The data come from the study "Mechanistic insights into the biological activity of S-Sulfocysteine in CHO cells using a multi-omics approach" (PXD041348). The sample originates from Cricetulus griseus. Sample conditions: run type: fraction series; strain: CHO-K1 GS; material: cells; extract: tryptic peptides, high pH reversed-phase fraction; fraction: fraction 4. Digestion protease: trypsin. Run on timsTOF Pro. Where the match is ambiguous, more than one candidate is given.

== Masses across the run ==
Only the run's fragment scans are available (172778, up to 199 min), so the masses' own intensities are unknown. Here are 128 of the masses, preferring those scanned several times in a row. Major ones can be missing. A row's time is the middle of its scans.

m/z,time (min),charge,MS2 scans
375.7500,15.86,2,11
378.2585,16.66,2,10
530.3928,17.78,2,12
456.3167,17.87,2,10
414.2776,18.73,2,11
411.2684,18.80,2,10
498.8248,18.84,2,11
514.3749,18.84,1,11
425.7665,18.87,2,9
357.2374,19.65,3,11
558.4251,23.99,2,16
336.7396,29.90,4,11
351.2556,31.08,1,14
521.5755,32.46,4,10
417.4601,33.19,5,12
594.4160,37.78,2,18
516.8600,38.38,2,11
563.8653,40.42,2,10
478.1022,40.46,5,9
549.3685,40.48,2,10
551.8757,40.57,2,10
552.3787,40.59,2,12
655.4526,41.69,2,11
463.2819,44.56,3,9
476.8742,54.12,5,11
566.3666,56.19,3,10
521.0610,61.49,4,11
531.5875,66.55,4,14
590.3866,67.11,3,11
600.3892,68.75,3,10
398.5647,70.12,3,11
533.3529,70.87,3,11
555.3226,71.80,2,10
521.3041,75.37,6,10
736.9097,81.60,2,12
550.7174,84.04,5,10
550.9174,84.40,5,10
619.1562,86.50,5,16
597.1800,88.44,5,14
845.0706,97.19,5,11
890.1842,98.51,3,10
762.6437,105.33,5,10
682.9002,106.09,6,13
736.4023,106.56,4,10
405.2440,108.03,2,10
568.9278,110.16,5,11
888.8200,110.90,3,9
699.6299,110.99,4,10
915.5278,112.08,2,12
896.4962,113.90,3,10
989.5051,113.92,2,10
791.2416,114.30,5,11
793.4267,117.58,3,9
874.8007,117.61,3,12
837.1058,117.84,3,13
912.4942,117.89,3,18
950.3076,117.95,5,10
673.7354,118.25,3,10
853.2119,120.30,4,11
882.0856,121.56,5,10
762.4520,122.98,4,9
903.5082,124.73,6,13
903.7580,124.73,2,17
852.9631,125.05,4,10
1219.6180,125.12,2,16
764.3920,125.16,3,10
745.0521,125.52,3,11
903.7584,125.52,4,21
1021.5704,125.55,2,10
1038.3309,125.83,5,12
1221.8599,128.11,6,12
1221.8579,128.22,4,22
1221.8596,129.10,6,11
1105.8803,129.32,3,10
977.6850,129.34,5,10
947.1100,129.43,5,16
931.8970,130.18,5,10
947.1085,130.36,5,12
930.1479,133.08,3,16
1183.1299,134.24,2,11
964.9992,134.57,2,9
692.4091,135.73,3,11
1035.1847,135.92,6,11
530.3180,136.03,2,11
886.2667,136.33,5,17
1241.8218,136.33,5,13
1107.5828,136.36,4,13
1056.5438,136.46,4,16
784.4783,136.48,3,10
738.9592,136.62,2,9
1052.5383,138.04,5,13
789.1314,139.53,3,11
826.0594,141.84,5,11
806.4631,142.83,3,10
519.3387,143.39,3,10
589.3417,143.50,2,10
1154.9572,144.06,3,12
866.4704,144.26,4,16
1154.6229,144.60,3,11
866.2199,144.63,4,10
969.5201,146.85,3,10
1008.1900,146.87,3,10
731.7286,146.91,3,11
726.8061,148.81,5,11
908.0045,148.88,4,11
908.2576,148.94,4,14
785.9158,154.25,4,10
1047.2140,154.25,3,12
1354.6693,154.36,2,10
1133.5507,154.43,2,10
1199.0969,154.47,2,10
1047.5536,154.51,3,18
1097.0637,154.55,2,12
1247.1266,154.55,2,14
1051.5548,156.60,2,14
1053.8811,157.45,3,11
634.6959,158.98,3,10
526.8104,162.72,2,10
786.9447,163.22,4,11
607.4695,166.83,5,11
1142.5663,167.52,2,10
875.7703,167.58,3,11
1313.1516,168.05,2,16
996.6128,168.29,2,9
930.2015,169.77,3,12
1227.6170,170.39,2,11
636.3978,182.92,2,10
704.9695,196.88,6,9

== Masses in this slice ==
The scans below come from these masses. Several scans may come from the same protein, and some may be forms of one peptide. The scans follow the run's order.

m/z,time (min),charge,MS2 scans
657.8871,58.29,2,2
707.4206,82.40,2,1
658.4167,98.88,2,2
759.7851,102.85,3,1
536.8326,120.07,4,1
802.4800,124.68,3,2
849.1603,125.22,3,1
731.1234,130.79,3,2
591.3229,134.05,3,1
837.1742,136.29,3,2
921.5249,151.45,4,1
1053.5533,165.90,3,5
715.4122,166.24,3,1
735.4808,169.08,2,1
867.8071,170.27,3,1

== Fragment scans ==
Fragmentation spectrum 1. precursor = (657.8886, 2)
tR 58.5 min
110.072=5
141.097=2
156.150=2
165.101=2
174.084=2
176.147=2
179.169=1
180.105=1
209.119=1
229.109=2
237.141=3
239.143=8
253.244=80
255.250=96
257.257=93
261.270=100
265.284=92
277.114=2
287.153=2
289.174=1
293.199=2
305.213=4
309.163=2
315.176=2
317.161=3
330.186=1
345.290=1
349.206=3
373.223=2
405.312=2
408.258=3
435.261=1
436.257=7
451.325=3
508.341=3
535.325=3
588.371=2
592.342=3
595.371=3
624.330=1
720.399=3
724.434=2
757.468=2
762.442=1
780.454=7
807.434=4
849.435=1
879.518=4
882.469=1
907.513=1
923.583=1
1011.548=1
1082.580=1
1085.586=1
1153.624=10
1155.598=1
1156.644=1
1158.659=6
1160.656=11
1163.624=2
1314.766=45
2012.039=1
Fragment assignments: 451.325 = y1, 508.341 = y2, 595.371 = y3, 780.454 = y5, 879.518 = y6, 436.257 = b1, 535.325 = b2, 592.342 = b3, 720.399 = b4, 807.434 = b5, 762.442 = y5-H2O, 408.258 = a1, 1314.766 = parent, 305.213 = tag ion
Rank 1: (+304.21)-MVGQSGK(+304.21)
Confidence: fairly confident
Protein: Protein-L-isoaspartate O-methyltransferase (H671_2g5640, A0A061IK25)

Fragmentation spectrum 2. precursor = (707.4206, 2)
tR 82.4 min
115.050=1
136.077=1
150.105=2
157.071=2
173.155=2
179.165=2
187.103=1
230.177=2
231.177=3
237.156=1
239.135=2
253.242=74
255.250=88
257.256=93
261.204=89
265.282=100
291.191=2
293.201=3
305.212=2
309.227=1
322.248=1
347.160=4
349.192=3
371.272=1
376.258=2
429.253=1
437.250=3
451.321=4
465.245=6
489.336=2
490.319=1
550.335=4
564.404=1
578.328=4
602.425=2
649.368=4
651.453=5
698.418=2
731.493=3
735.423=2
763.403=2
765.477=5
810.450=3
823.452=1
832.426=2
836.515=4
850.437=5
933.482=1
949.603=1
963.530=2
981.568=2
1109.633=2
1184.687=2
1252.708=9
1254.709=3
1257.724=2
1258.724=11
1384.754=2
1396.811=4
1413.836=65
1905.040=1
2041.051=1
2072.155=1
Fragment assignments: 451.321 = y1, 564.404 = y2, 765.477 = y4, 836.515 = y5, 949.603 = y6, 465.245 = b1, 578.328 = b2, 649.368 = b3, 763.403 = b4, 850.437 = b5, 963.530 = b6, 832.426 = b5-H2O, 437.250 = a1, 550.335 = a2, 698.418 = parent-H2O(2+), 1413.836 = parent, 305.212 = tag ion
Rank 1: (+304.21)-C(+57.02)IANSLK(+304.21)
Confidence: fairly confident
Protein: Nuclear pore complex protein Nup205 isoform X3 (Nup205, A0A9J7F4N1)

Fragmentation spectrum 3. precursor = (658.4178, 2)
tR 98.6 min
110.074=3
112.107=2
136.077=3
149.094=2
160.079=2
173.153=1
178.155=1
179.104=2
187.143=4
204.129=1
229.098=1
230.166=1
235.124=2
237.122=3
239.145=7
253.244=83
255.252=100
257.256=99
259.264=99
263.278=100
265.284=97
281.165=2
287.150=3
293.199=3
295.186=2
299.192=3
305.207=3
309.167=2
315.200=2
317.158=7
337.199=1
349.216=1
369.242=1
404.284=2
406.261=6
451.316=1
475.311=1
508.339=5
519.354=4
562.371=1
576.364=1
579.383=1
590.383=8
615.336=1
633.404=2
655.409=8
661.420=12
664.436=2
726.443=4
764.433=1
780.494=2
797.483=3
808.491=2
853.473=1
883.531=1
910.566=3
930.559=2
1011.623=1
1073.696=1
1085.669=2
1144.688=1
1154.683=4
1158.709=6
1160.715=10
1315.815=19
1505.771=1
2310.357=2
Fragment assignments: 451.316 = y1, 508.339 = y2, 655.409 = y3, 726.443 = y4, 797.483 = y5, 910.566 = y6, 406.261 = b1, 590.383 = b3, 661.420 = b4, 808.491 = b5, 780.494 = a5, 1315.815 = parent
Rank 1: (+304.21)-TLAAFGK(+304.21)
Confidence: fairly confident
Protein: Nuclear pore complex protein Nup205 isoform X3 (Nup205, A0A9J7F4N1)

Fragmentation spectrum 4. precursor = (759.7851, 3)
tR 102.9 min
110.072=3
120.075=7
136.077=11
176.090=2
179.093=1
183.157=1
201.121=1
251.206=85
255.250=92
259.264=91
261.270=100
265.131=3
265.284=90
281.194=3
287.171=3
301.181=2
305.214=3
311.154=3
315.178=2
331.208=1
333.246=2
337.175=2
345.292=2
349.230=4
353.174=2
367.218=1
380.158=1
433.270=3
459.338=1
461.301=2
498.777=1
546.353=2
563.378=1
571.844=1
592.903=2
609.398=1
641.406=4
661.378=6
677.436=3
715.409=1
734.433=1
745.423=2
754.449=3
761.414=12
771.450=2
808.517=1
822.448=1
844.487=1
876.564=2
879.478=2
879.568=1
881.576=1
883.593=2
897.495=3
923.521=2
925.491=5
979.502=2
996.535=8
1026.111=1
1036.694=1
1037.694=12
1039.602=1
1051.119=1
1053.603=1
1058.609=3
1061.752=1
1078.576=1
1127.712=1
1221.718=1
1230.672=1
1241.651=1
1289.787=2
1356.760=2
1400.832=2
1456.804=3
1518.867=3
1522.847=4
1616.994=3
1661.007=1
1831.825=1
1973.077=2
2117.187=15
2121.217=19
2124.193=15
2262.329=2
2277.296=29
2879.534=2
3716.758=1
Fragment assignments: 1037.694 = y4, 641.406 = y6(2+), 433.270 = b1, 546.353 = b2, 661.378 = b3, 925.491 = b5, 996.535 = b6, 979.502 = b6-NH3, 897.495 = a5, 136.077 = Imm-Y, 305.214 = tag ion
Rank 1: (+304.21)-QLDTYAPFPGK(+304.21)K(+304.21)
Confidence: fairly confident
Protein: Nuclear pore complex protein Nup205 isoform X3 (Nup205, A0A9J7F4N1)

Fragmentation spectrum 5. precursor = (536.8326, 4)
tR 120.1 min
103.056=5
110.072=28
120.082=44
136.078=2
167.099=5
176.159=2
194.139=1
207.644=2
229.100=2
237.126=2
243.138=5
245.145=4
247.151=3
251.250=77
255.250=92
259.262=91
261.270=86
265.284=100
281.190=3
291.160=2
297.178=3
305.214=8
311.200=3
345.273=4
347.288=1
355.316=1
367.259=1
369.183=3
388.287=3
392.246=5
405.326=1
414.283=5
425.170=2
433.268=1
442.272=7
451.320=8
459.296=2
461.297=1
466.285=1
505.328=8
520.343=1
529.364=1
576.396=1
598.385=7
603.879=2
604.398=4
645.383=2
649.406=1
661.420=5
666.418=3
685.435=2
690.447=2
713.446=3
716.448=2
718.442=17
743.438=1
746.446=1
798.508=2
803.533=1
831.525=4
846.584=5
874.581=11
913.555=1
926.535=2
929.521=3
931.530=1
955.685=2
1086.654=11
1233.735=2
Fragment assignments: 451.320 = y1, 598.385 = y2, 798.508 = y4, 442.272 = b1, 874.581 = b2, 1086.654 = b4, 1233.735 = b5, 414.283 = a1, 846.584 = a2, 110.072 = Imm-H, 120.082 = Imm-F, 305.214 = tag ion
Rank 1: (+304.21)-HK(+304.21)PDFISLFK(+304.21)
Confidence: confident
Protein: Nuclear pore complex protein Nup205 isoform X3 (Nup205, A0A9J7F4N1)

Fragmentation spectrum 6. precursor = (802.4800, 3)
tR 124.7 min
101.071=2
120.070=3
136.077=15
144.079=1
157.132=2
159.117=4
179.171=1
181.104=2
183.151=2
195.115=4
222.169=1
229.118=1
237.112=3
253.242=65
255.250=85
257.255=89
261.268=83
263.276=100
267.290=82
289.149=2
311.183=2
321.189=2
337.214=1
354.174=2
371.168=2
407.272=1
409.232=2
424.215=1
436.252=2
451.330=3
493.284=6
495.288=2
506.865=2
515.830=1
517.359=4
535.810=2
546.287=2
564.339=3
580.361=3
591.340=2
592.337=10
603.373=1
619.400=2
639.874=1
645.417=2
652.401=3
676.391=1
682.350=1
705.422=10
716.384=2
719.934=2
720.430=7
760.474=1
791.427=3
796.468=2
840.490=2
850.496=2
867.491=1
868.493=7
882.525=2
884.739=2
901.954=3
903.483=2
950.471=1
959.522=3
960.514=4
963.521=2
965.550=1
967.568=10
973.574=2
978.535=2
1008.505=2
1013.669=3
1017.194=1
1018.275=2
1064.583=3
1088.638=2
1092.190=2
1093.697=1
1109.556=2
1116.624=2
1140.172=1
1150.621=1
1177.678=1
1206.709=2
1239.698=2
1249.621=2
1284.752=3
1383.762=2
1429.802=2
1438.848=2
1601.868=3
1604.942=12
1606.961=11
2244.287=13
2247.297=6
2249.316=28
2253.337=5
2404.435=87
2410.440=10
Fragment assignments: 580.361 = y2, 564.339 = y4(2+), 1438.848 = y7, 719.934 = y7(2+), 436.252 = b1, 493.284 = b2, 592.337 = b3, 705.422 = b4, 868.493 = b5, 967.568 = b6, 1064.583 = b7, 1177.678 = b8, 760.474 = y8-H2O(2+), 850.496 = b5-H2O, 840.490 = a5, 796.468 = parent-H2O(3+), 136.077 = Imm-Y
Rank 1: (+304.21)-MGVIYVPLTDK(+304.21)EK(+304.21)
Confidence: leaning
Protein: Protein-L-isoaspartate O-methyltransferase (H671_2g5640, A0A061IK25), if the peptide is right

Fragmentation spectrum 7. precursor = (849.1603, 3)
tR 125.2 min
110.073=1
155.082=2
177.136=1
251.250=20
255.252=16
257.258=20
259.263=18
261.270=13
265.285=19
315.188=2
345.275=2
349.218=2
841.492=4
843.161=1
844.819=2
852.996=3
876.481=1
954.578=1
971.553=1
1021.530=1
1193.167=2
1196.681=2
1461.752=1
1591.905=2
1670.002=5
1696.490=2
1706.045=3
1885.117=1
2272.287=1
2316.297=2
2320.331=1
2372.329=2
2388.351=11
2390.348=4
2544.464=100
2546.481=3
Fragment assignments: 841.492 = y8, 954.578 = y9, 1670.002 = y12, 1885.117 = y14, 876.481 = b5, 1591.905 = b8, 852.996 = b9(2+), 2272.287 = b15, 843.161 = parent-H2O(3+)
Rank 1: (+304.21)-LQDSQPWK(+304.21)LPGLQATVR
Confidence: fairly confident
Protein: Nuclear pore complex protein Nup205 isoform X3 (Nup205, A0A9J7F4N1)

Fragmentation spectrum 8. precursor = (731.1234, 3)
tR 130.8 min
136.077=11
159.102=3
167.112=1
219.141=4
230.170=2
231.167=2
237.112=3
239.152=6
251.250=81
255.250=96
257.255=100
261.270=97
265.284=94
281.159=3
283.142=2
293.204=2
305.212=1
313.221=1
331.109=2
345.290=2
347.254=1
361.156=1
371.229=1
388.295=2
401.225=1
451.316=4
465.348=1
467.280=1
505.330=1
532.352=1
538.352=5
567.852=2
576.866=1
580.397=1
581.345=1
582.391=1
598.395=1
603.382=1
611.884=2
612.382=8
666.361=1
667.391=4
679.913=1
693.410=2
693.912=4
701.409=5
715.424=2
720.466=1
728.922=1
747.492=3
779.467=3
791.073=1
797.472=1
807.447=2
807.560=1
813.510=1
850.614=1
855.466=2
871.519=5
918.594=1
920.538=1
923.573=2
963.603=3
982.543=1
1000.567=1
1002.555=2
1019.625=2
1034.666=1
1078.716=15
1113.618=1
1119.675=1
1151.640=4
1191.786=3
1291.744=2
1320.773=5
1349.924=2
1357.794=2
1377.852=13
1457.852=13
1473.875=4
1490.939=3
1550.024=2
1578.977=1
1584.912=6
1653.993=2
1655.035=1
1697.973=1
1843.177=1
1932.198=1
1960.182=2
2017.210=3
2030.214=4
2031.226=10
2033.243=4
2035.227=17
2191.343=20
Fragment assignments: 451.316 = y1, 538.352 = y2, 701.409 = y3, 871.519 = y5, 1000.567 = y6, 850.614 = b2, 1078.716 = b4, 1191.786 = b5, 1377.852 = b7, 1490.939 = b8, 1653.993 = b9, 797.472 = y4-NH3, 982.543 = y6-H2O, 2191.343 = parent, 136.077 = Imm-Y, 305.212 = tag ion
Rank 1: (+304.21)-K(+304.21)LLDIEGLYSK(+304.21)
Confidence: fairly confident
Protein: Nuclear pore complex protein Nup205 isoform X3 (Nup205, A0A9J7F4N1)

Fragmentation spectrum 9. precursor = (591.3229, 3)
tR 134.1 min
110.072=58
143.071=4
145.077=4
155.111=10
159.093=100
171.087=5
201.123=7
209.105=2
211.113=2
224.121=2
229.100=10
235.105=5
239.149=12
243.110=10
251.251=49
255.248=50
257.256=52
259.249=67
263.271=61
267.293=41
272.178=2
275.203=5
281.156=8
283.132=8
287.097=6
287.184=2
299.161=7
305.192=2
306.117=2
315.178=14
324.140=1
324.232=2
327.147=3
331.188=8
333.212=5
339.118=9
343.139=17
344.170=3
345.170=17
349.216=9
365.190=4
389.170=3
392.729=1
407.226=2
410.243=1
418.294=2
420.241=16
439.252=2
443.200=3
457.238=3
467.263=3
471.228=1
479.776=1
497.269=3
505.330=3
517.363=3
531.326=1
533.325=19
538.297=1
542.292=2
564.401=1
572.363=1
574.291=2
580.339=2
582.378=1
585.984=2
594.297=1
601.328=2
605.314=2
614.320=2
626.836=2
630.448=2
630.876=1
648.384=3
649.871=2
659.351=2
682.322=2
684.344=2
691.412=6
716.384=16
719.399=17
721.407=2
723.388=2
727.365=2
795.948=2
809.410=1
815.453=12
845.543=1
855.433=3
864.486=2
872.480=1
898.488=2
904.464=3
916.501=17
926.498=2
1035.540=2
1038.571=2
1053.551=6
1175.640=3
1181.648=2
Fragment assignments: 716.384 = y6, 815.453 = y7, 916.501 = y8, 1053.551 = y9, 420.241 = b1, 533.325 = b2, 719.399 = b3, 614.320 = b8(2+), 344.170 = y2-NH3, 898.488 = y8-H2O, 1035.540 = y9-H2O, 1038.571 = b6-H2O, 605.314 = b8-H2O(2+), 505.330 = a2, 691.412 = a3, 243.110 = internal GNA, 110.072 = Imm-H, 159.093 = Imm-W
Rank 1: (+304.21)-DIWHTVGNALWR
Confidence: confident
Protein: Nuclear pore complex protein Nup205 isoform X3 (Nup205, A0A9J7F4N1)

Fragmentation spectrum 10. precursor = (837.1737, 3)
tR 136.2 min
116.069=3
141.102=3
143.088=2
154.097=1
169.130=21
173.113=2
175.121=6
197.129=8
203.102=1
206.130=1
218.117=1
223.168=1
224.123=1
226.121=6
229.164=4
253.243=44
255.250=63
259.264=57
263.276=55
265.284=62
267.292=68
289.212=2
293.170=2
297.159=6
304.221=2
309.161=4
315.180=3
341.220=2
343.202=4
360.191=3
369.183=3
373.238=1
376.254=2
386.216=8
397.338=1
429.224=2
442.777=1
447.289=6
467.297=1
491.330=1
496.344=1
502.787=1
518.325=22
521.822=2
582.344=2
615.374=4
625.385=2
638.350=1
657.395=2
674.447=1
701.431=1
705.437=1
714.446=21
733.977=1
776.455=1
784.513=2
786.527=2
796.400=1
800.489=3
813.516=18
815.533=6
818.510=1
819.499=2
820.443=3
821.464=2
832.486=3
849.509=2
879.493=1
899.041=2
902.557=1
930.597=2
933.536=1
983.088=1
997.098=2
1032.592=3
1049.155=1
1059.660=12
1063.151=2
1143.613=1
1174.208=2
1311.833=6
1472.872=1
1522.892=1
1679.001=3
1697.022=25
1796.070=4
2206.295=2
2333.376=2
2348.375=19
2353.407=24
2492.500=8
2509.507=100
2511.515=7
Fragment assignments: 175.121 = y1, 386.216 = y4, 818.510 = y5, 1059.660 = y7, 800.489 = y12(2+), 1697.022 = y13, 1796.070 = y14, 376.254 = b1, 447.289 = b2, 518.325 = b3, 615.374 = b4, 714.446 = b5, 813.516 = b6, 369.183 = y4-NH3, 521.822 = y7-NH3(2+), 1679.001 = y13-H2O, 2509.507 = parent
Rank 1: (+304.21)-AAAPVVPQALIDQLK(+304.21)PGGR
Confidence: confident
Protein: Protein-L-isoaspartate O-methyltransferase (H671_2g5640, A0A061IK25)

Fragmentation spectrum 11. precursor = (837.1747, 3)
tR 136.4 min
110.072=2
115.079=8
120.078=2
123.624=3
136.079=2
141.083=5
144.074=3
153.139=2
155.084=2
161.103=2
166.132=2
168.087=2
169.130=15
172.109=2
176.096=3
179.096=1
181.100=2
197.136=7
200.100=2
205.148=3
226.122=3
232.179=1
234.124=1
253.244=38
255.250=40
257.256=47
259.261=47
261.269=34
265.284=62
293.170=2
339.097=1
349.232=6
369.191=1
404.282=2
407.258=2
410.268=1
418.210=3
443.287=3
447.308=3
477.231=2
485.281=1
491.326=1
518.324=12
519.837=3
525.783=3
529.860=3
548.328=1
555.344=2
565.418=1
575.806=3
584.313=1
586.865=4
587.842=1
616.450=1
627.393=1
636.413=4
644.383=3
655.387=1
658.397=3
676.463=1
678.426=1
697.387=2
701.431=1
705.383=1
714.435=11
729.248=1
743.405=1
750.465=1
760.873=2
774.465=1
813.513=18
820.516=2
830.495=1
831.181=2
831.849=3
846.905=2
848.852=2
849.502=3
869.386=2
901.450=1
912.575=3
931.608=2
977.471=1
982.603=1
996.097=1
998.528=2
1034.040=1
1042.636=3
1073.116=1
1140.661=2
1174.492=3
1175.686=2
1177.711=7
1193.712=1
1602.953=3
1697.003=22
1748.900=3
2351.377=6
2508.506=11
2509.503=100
Same precursor as scan 10 and at about the same time. The peaks in common include that scan's b3, b5, b6 and y13.
Fragment assignments: 931.608 = y6, 587.842 = y8(2+), 644.383 = y9(2+), 1697.003 = y13, 518.324 = b3, 714.435 = b5, 813.513 = b6, 369.191 = y4-NH3, 1042.636 = y7-NH3, 831.181 = parent-H2O(3+), 2509.503 = parent
Rank 1: (+304.21)-AAAPVVPQALIDQLK(+304.21)PGGR
Confidence: tentative
Protein: Protein-L-isoaspartate O-methyltransferase (H671_2g5640, A0A061IK25), if the peptide is right

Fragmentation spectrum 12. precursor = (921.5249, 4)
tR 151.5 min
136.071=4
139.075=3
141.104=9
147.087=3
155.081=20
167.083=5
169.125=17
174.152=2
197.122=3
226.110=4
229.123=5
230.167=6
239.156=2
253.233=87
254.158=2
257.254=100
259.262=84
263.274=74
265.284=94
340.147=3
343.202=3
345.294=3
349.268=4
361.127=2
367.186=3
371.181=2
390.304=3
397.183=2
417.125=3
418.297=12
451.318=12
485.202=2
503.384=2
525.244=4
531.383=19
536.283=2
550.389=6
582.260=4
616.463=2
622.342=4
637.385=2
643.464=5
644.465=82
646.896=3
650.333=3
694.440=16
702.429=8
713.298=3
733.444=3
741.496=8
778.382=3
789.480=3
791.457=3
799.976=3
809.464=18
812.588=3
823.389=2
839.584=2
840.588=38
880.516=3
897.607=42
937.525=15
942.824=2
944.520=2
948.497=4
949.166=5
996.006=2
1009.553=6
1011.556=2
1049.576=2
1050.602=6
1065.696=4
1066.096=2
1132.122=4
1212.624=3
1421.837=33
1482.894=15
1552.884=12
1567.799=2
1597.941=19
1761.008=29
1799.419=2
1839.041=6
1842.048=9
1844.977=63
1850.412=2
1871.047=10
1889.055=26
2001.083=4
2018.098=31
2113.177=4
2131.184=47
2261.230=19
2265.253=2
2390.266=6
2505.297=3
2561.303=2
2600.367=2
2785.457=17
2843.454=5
Fragment assignments: 451.318 = y1, 550.389 = y2, 694.440 = y4, 809.464 = y5, 937.525 = y6, 1050.602 = y7, 1597.941 = y9, 1761.008 = y10, 1889.055 = y11, 2018.098 = y12, 1009.553 = y12(2+), 2131.184 = y13, 1066.096 = y13(2+), 2390.266 = y15, 2843.454 = y21, 948.497 = y21(3+), 418.297 = b1, 531.383 = b2, 644.465 = b3, 840.588 = b5, 897.607 = b6, 1065.696 = b8, 1421.837 = b12, 1552.884 = b13, 791.457 = y5-H2O, 733.444 = y8-NH3(2+), 1871.047 = y11-H2O, 2001.083 = y12-NH3, 2113.177 = y13-H2O, 2600.367 = y18-H2O, 390.304 = a1, 503.384 = a2, 616.463 = a3, 812.588 = a5, 155.081 = internal GP, 397.183 = internal PAGGN, 525.244 = internal PAGGNQ, 789.480 = internal DK(+304.21)LQ
Rank 1: (+304.21)-LILPVGPAGGNQMLEQYDK(+304.21)LQDGSVK(+304.21)
Confidence: confident
Protein: Protein-L-isoaspartate O-methyltransferase (H671_2g5640, A0A061IK25)

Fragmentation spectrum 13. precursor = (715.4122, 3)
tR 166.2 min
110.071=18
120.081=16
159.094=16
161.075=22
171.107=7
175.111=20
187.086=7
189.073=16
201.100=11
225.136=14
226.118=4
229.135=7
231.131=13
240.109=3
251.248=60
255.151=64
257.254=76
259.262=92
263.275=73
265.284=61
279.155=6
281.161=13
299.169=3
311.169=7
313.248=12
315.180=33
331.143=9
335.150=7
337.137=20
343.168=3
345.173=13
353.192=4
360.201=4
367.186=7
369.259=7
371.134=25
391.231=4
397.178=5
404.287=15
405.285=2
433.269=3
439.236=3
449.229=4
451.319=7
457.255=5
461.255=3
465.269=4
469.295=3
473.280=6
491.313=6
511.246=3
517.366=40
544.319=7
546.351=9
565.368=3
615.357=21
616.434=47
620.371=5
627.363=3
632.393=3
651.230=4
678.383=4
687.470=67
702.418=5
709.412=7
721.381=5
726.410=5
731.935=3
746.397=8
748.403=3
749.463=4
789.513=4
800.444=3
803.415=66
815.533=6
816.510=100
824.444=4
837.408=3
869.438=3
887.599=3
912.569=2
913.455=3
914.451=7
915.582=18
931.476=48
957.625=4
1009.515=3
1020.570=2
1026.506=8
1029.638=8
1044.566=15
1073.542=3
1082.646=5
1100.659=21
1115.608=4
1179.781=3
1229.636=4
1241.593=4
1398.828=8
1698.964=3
Fragment assignments: 360.201 = y3, 473.280 = y4, 544.319 = y5, 615.357 = y6, 746.397 = y7, 803.415 = y8, 931.476 = y9, 1044.566 = y10, 1115.608 = y11, 1229.636 = y12, 404.287 = b1, 517.366 = b2, 616.434 = b3, 687.470 = b4, 816.510 = b5, 915.582 = b6, 1029.638 = b7, 1100.659 = b8, 1398.828 = b11, 343.168 = y3-NH3, 914.451 = y9-NH3, 1082.646 = b8-H2O, 709.412 = parent-H2O(3+), 299.169 = internal NAL, 331.143 = internal GMAA
Rank 1: (+304.21)-VLVAEVNALQGMAAIGQR
Confidence: confident
Protein: Nuclear pore complex protein Nup205 isoform X3 (Nup205, A0A9J7F4N1)

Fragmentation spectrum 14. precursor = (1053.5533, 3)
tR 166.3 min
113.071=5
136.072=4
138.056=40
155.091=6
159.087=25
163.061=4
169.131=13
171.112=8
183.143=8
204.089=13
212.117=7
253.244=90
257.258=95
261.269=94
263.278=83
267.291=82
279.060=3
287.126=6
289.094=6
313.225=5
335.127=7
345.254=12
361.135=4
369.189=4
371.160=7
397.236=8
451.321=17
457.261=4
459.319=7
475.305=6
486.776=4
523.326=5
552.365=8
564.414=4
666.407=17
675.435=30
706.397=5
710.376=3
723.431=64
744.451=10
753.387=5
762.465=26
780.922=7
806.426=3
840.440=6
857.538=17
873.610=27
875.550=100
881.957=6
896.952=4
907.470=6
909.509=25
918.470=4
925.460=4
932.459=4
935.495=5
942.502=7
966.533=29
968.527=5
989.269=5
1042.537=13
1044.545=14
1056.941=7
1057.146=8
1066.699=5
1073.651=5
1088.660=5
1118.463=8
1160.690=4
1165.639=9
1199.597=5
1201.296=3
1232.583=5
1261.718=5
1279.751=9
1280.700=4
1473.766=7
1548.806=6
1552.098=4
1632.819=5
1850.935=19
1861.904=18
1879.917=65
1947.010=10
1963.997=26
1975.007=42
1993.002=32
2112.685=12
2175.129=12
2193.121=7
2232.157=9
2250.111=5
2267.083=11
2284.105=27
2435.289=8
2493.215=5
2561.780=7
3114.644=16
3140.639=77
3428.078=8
Fragment assignments: nothing assigned
Rank 1: unassigned

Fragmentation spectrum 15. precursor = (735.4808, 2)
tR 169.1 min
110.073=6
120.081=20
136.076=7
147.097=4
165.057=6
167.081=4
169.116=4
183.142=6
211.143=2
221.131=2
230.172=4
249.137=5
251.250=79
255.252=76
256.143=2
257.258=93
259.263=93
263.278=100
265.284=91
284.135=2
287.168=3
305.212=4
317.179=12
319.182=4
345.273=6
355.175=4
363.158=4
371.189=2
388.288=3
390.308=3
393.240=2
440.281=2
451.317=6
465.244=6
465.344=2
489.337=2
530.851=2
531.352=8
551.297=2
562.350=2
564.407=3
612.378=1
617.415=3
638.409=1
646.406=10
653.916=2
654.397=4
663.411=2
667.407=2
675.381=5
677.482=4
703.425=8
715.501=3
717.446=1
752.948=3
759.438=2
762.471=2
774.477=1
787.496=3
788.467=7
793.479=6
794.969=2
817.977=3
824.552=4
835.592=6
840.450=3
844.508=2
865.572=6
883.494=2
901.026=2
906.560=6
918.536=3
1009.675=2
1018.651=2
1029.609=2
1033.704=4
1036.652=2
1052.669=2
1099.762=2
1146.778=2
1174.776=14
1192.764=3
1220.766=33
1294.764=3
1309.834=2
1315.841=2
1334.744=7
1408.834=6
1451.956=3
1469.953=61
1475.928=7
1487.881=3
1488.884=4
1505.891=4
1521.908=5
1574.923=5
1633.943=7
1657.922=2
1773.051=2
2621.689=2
Fragment assignments: 451.317 = y1, 564.407 = y2, 677.482 = y3, 824.552 = y4, 1052.669 = y6, 646.406 = b3, 793.479 = b4, 906.560 = b5, 390.308 = a1, 1469.953 = parent, 120.081 = Imm-F, 305.212 = tag ion
Rank 1: (+304.21)-LLDFILK(+304.21)
Confidence: fairly confident
Protein: Nuclear pore complex protein Nup205 isoform X3 (Nup205, A0A9J7F4N1)

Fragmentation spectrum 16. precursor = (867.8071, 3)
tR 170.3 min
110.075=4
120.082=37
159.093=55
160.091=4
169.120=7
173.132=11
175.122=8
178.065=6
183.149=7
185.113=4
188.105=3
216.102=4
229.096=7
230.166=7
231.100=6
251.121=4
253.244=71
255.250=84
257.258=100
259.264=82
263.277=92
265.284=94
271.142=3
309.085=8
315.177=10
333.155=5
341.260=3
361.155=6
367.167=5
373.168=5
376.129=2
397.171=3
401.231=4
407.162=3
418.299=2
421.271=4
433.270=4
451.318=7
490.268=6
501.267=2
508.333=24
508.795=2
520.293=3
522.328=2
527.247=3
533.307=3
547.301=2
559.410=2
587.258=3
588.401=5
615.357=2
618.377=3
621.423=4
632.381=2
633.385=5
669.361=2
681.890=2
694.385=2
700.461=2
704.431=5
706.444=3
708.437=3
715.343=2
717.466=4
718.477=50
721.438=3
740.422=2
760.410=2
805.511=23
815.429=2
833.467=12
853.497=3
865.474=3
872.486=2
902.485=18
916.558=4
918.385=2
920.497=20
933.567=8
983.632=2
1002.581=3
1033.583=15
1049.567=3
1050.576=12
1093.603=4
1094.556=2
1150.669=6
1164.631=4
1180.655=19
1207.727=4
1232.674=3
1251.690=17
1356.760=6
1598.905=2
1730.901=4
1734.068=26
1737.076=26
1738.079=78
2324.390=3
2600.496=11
Fragment assignments: 451.318 = y1, 508.333 = y2, 621.423 = y3, 718.477 = y4, 805.511 = y5, 933.567 = y6, 1093.603 = y7, 547.301 = y7(2+), 1164.631 = y8, 433.270 = b1, 633.385 = b3, 704.431 = b4, 833.467 = b5, 920.497 = b6, 1033.583 = b7, 1180.655 = b8, 1251.690 = b9, 700.461 = y4-H2O, 902.485 = b6-H2O, 376.129 = internal C(+57.02)QS, 120.082 = Imm-F, 159.093 = Imm-W
Rank 1: (+304.21)-QSLAESLFAWAC(+57.02)QSPLGK(+304.21)
Confidence: confident
Protein: Nuclear pore complex protein Nup205 isoform X3 (Nup205, A0A9J7F4N1)

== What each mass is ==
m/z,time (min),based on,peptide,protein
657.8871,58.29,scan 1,(+304.21)-MVGQSGK(+304.21),Protein-L-isoaspartate O-methyltransferase (A0A061IK25)
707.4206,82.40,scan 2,(+304.21)-C(+57.02)IANSLK(+304.21),Nup205
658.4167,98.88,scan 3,(+304.21)-TLAAFGK(+304.21),Nup205
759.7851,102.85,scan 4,(+304.21)-QLDTYAPFPGK(+304.21)K(+304.21),Nup205
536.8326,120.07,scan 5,(+304.21)-HK(+304.21)PDFISLFK(+304.21),Nup205
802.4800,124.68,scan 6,(+304.21)-MGVIYVPLTDK(+304.21)EK(+304.21) (uncertain),"Protein-L-isoaspartate O-methyltransferase (A0A061IK25), if the peptide is right"
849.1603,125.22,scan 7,(+304.21)-LQDSQPWK(+304.21)LPGLQATVR,Nup205
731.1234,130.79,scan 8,(+304.21)-K(+304.21)LLDIEGLYSK(+304.21),Nup205
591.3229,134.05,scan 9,(+304.21)-DIWHTVGNALWR,Nup205
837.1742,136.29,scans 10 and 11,(+304.21)-AAAPVVPQALIDQLK(+304.21)PGGR,Protein-L-isoaspartate O-methyltransferase (A0A061IK25)
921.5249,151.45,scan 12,(+304.21)-LILPVGPAGGNQMLEQYDK(+304.21)LQDGSVK(+304.21),Protein-L-isoaspartate O-methyltransferase (A0A061IK25)
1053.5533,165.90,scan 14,not assigned,-
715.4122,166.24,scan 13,(+304.21)-VLVAEVNALQGMAAIGQR,Nup205
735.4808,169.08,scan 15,(+304.21)-LLDFILK(+304.21),Nup205
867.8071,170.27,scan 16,(+304.21)-QSLAESLFAWAC(+57.02)QSPLGK(+304.21),Nup205

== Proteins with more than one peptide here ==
- Scans 1, 10 and 12: 3 peptides of Protein-L-isoaspartate O-methyltransferase (H671_2g5640, A0A061IK25). These scans cover residues 195-201 and 256-300 of its 323 residues. Scans 6 and 11 may belong here too.
- Scans 2, 3, 4, 5, 7, 8, 9, 13, 15 and 16: 10 peptides of Nuclear pore complex protein Nup205 isoform X3 (Nup205, A0A9J7F4N1). These scans cover residues 19-30, 46-55, 141-147, 226-243, 314-330, 649-655, 829-840, 1235-1252, 1403-1409 and 1978-1988 of its 2012 residues.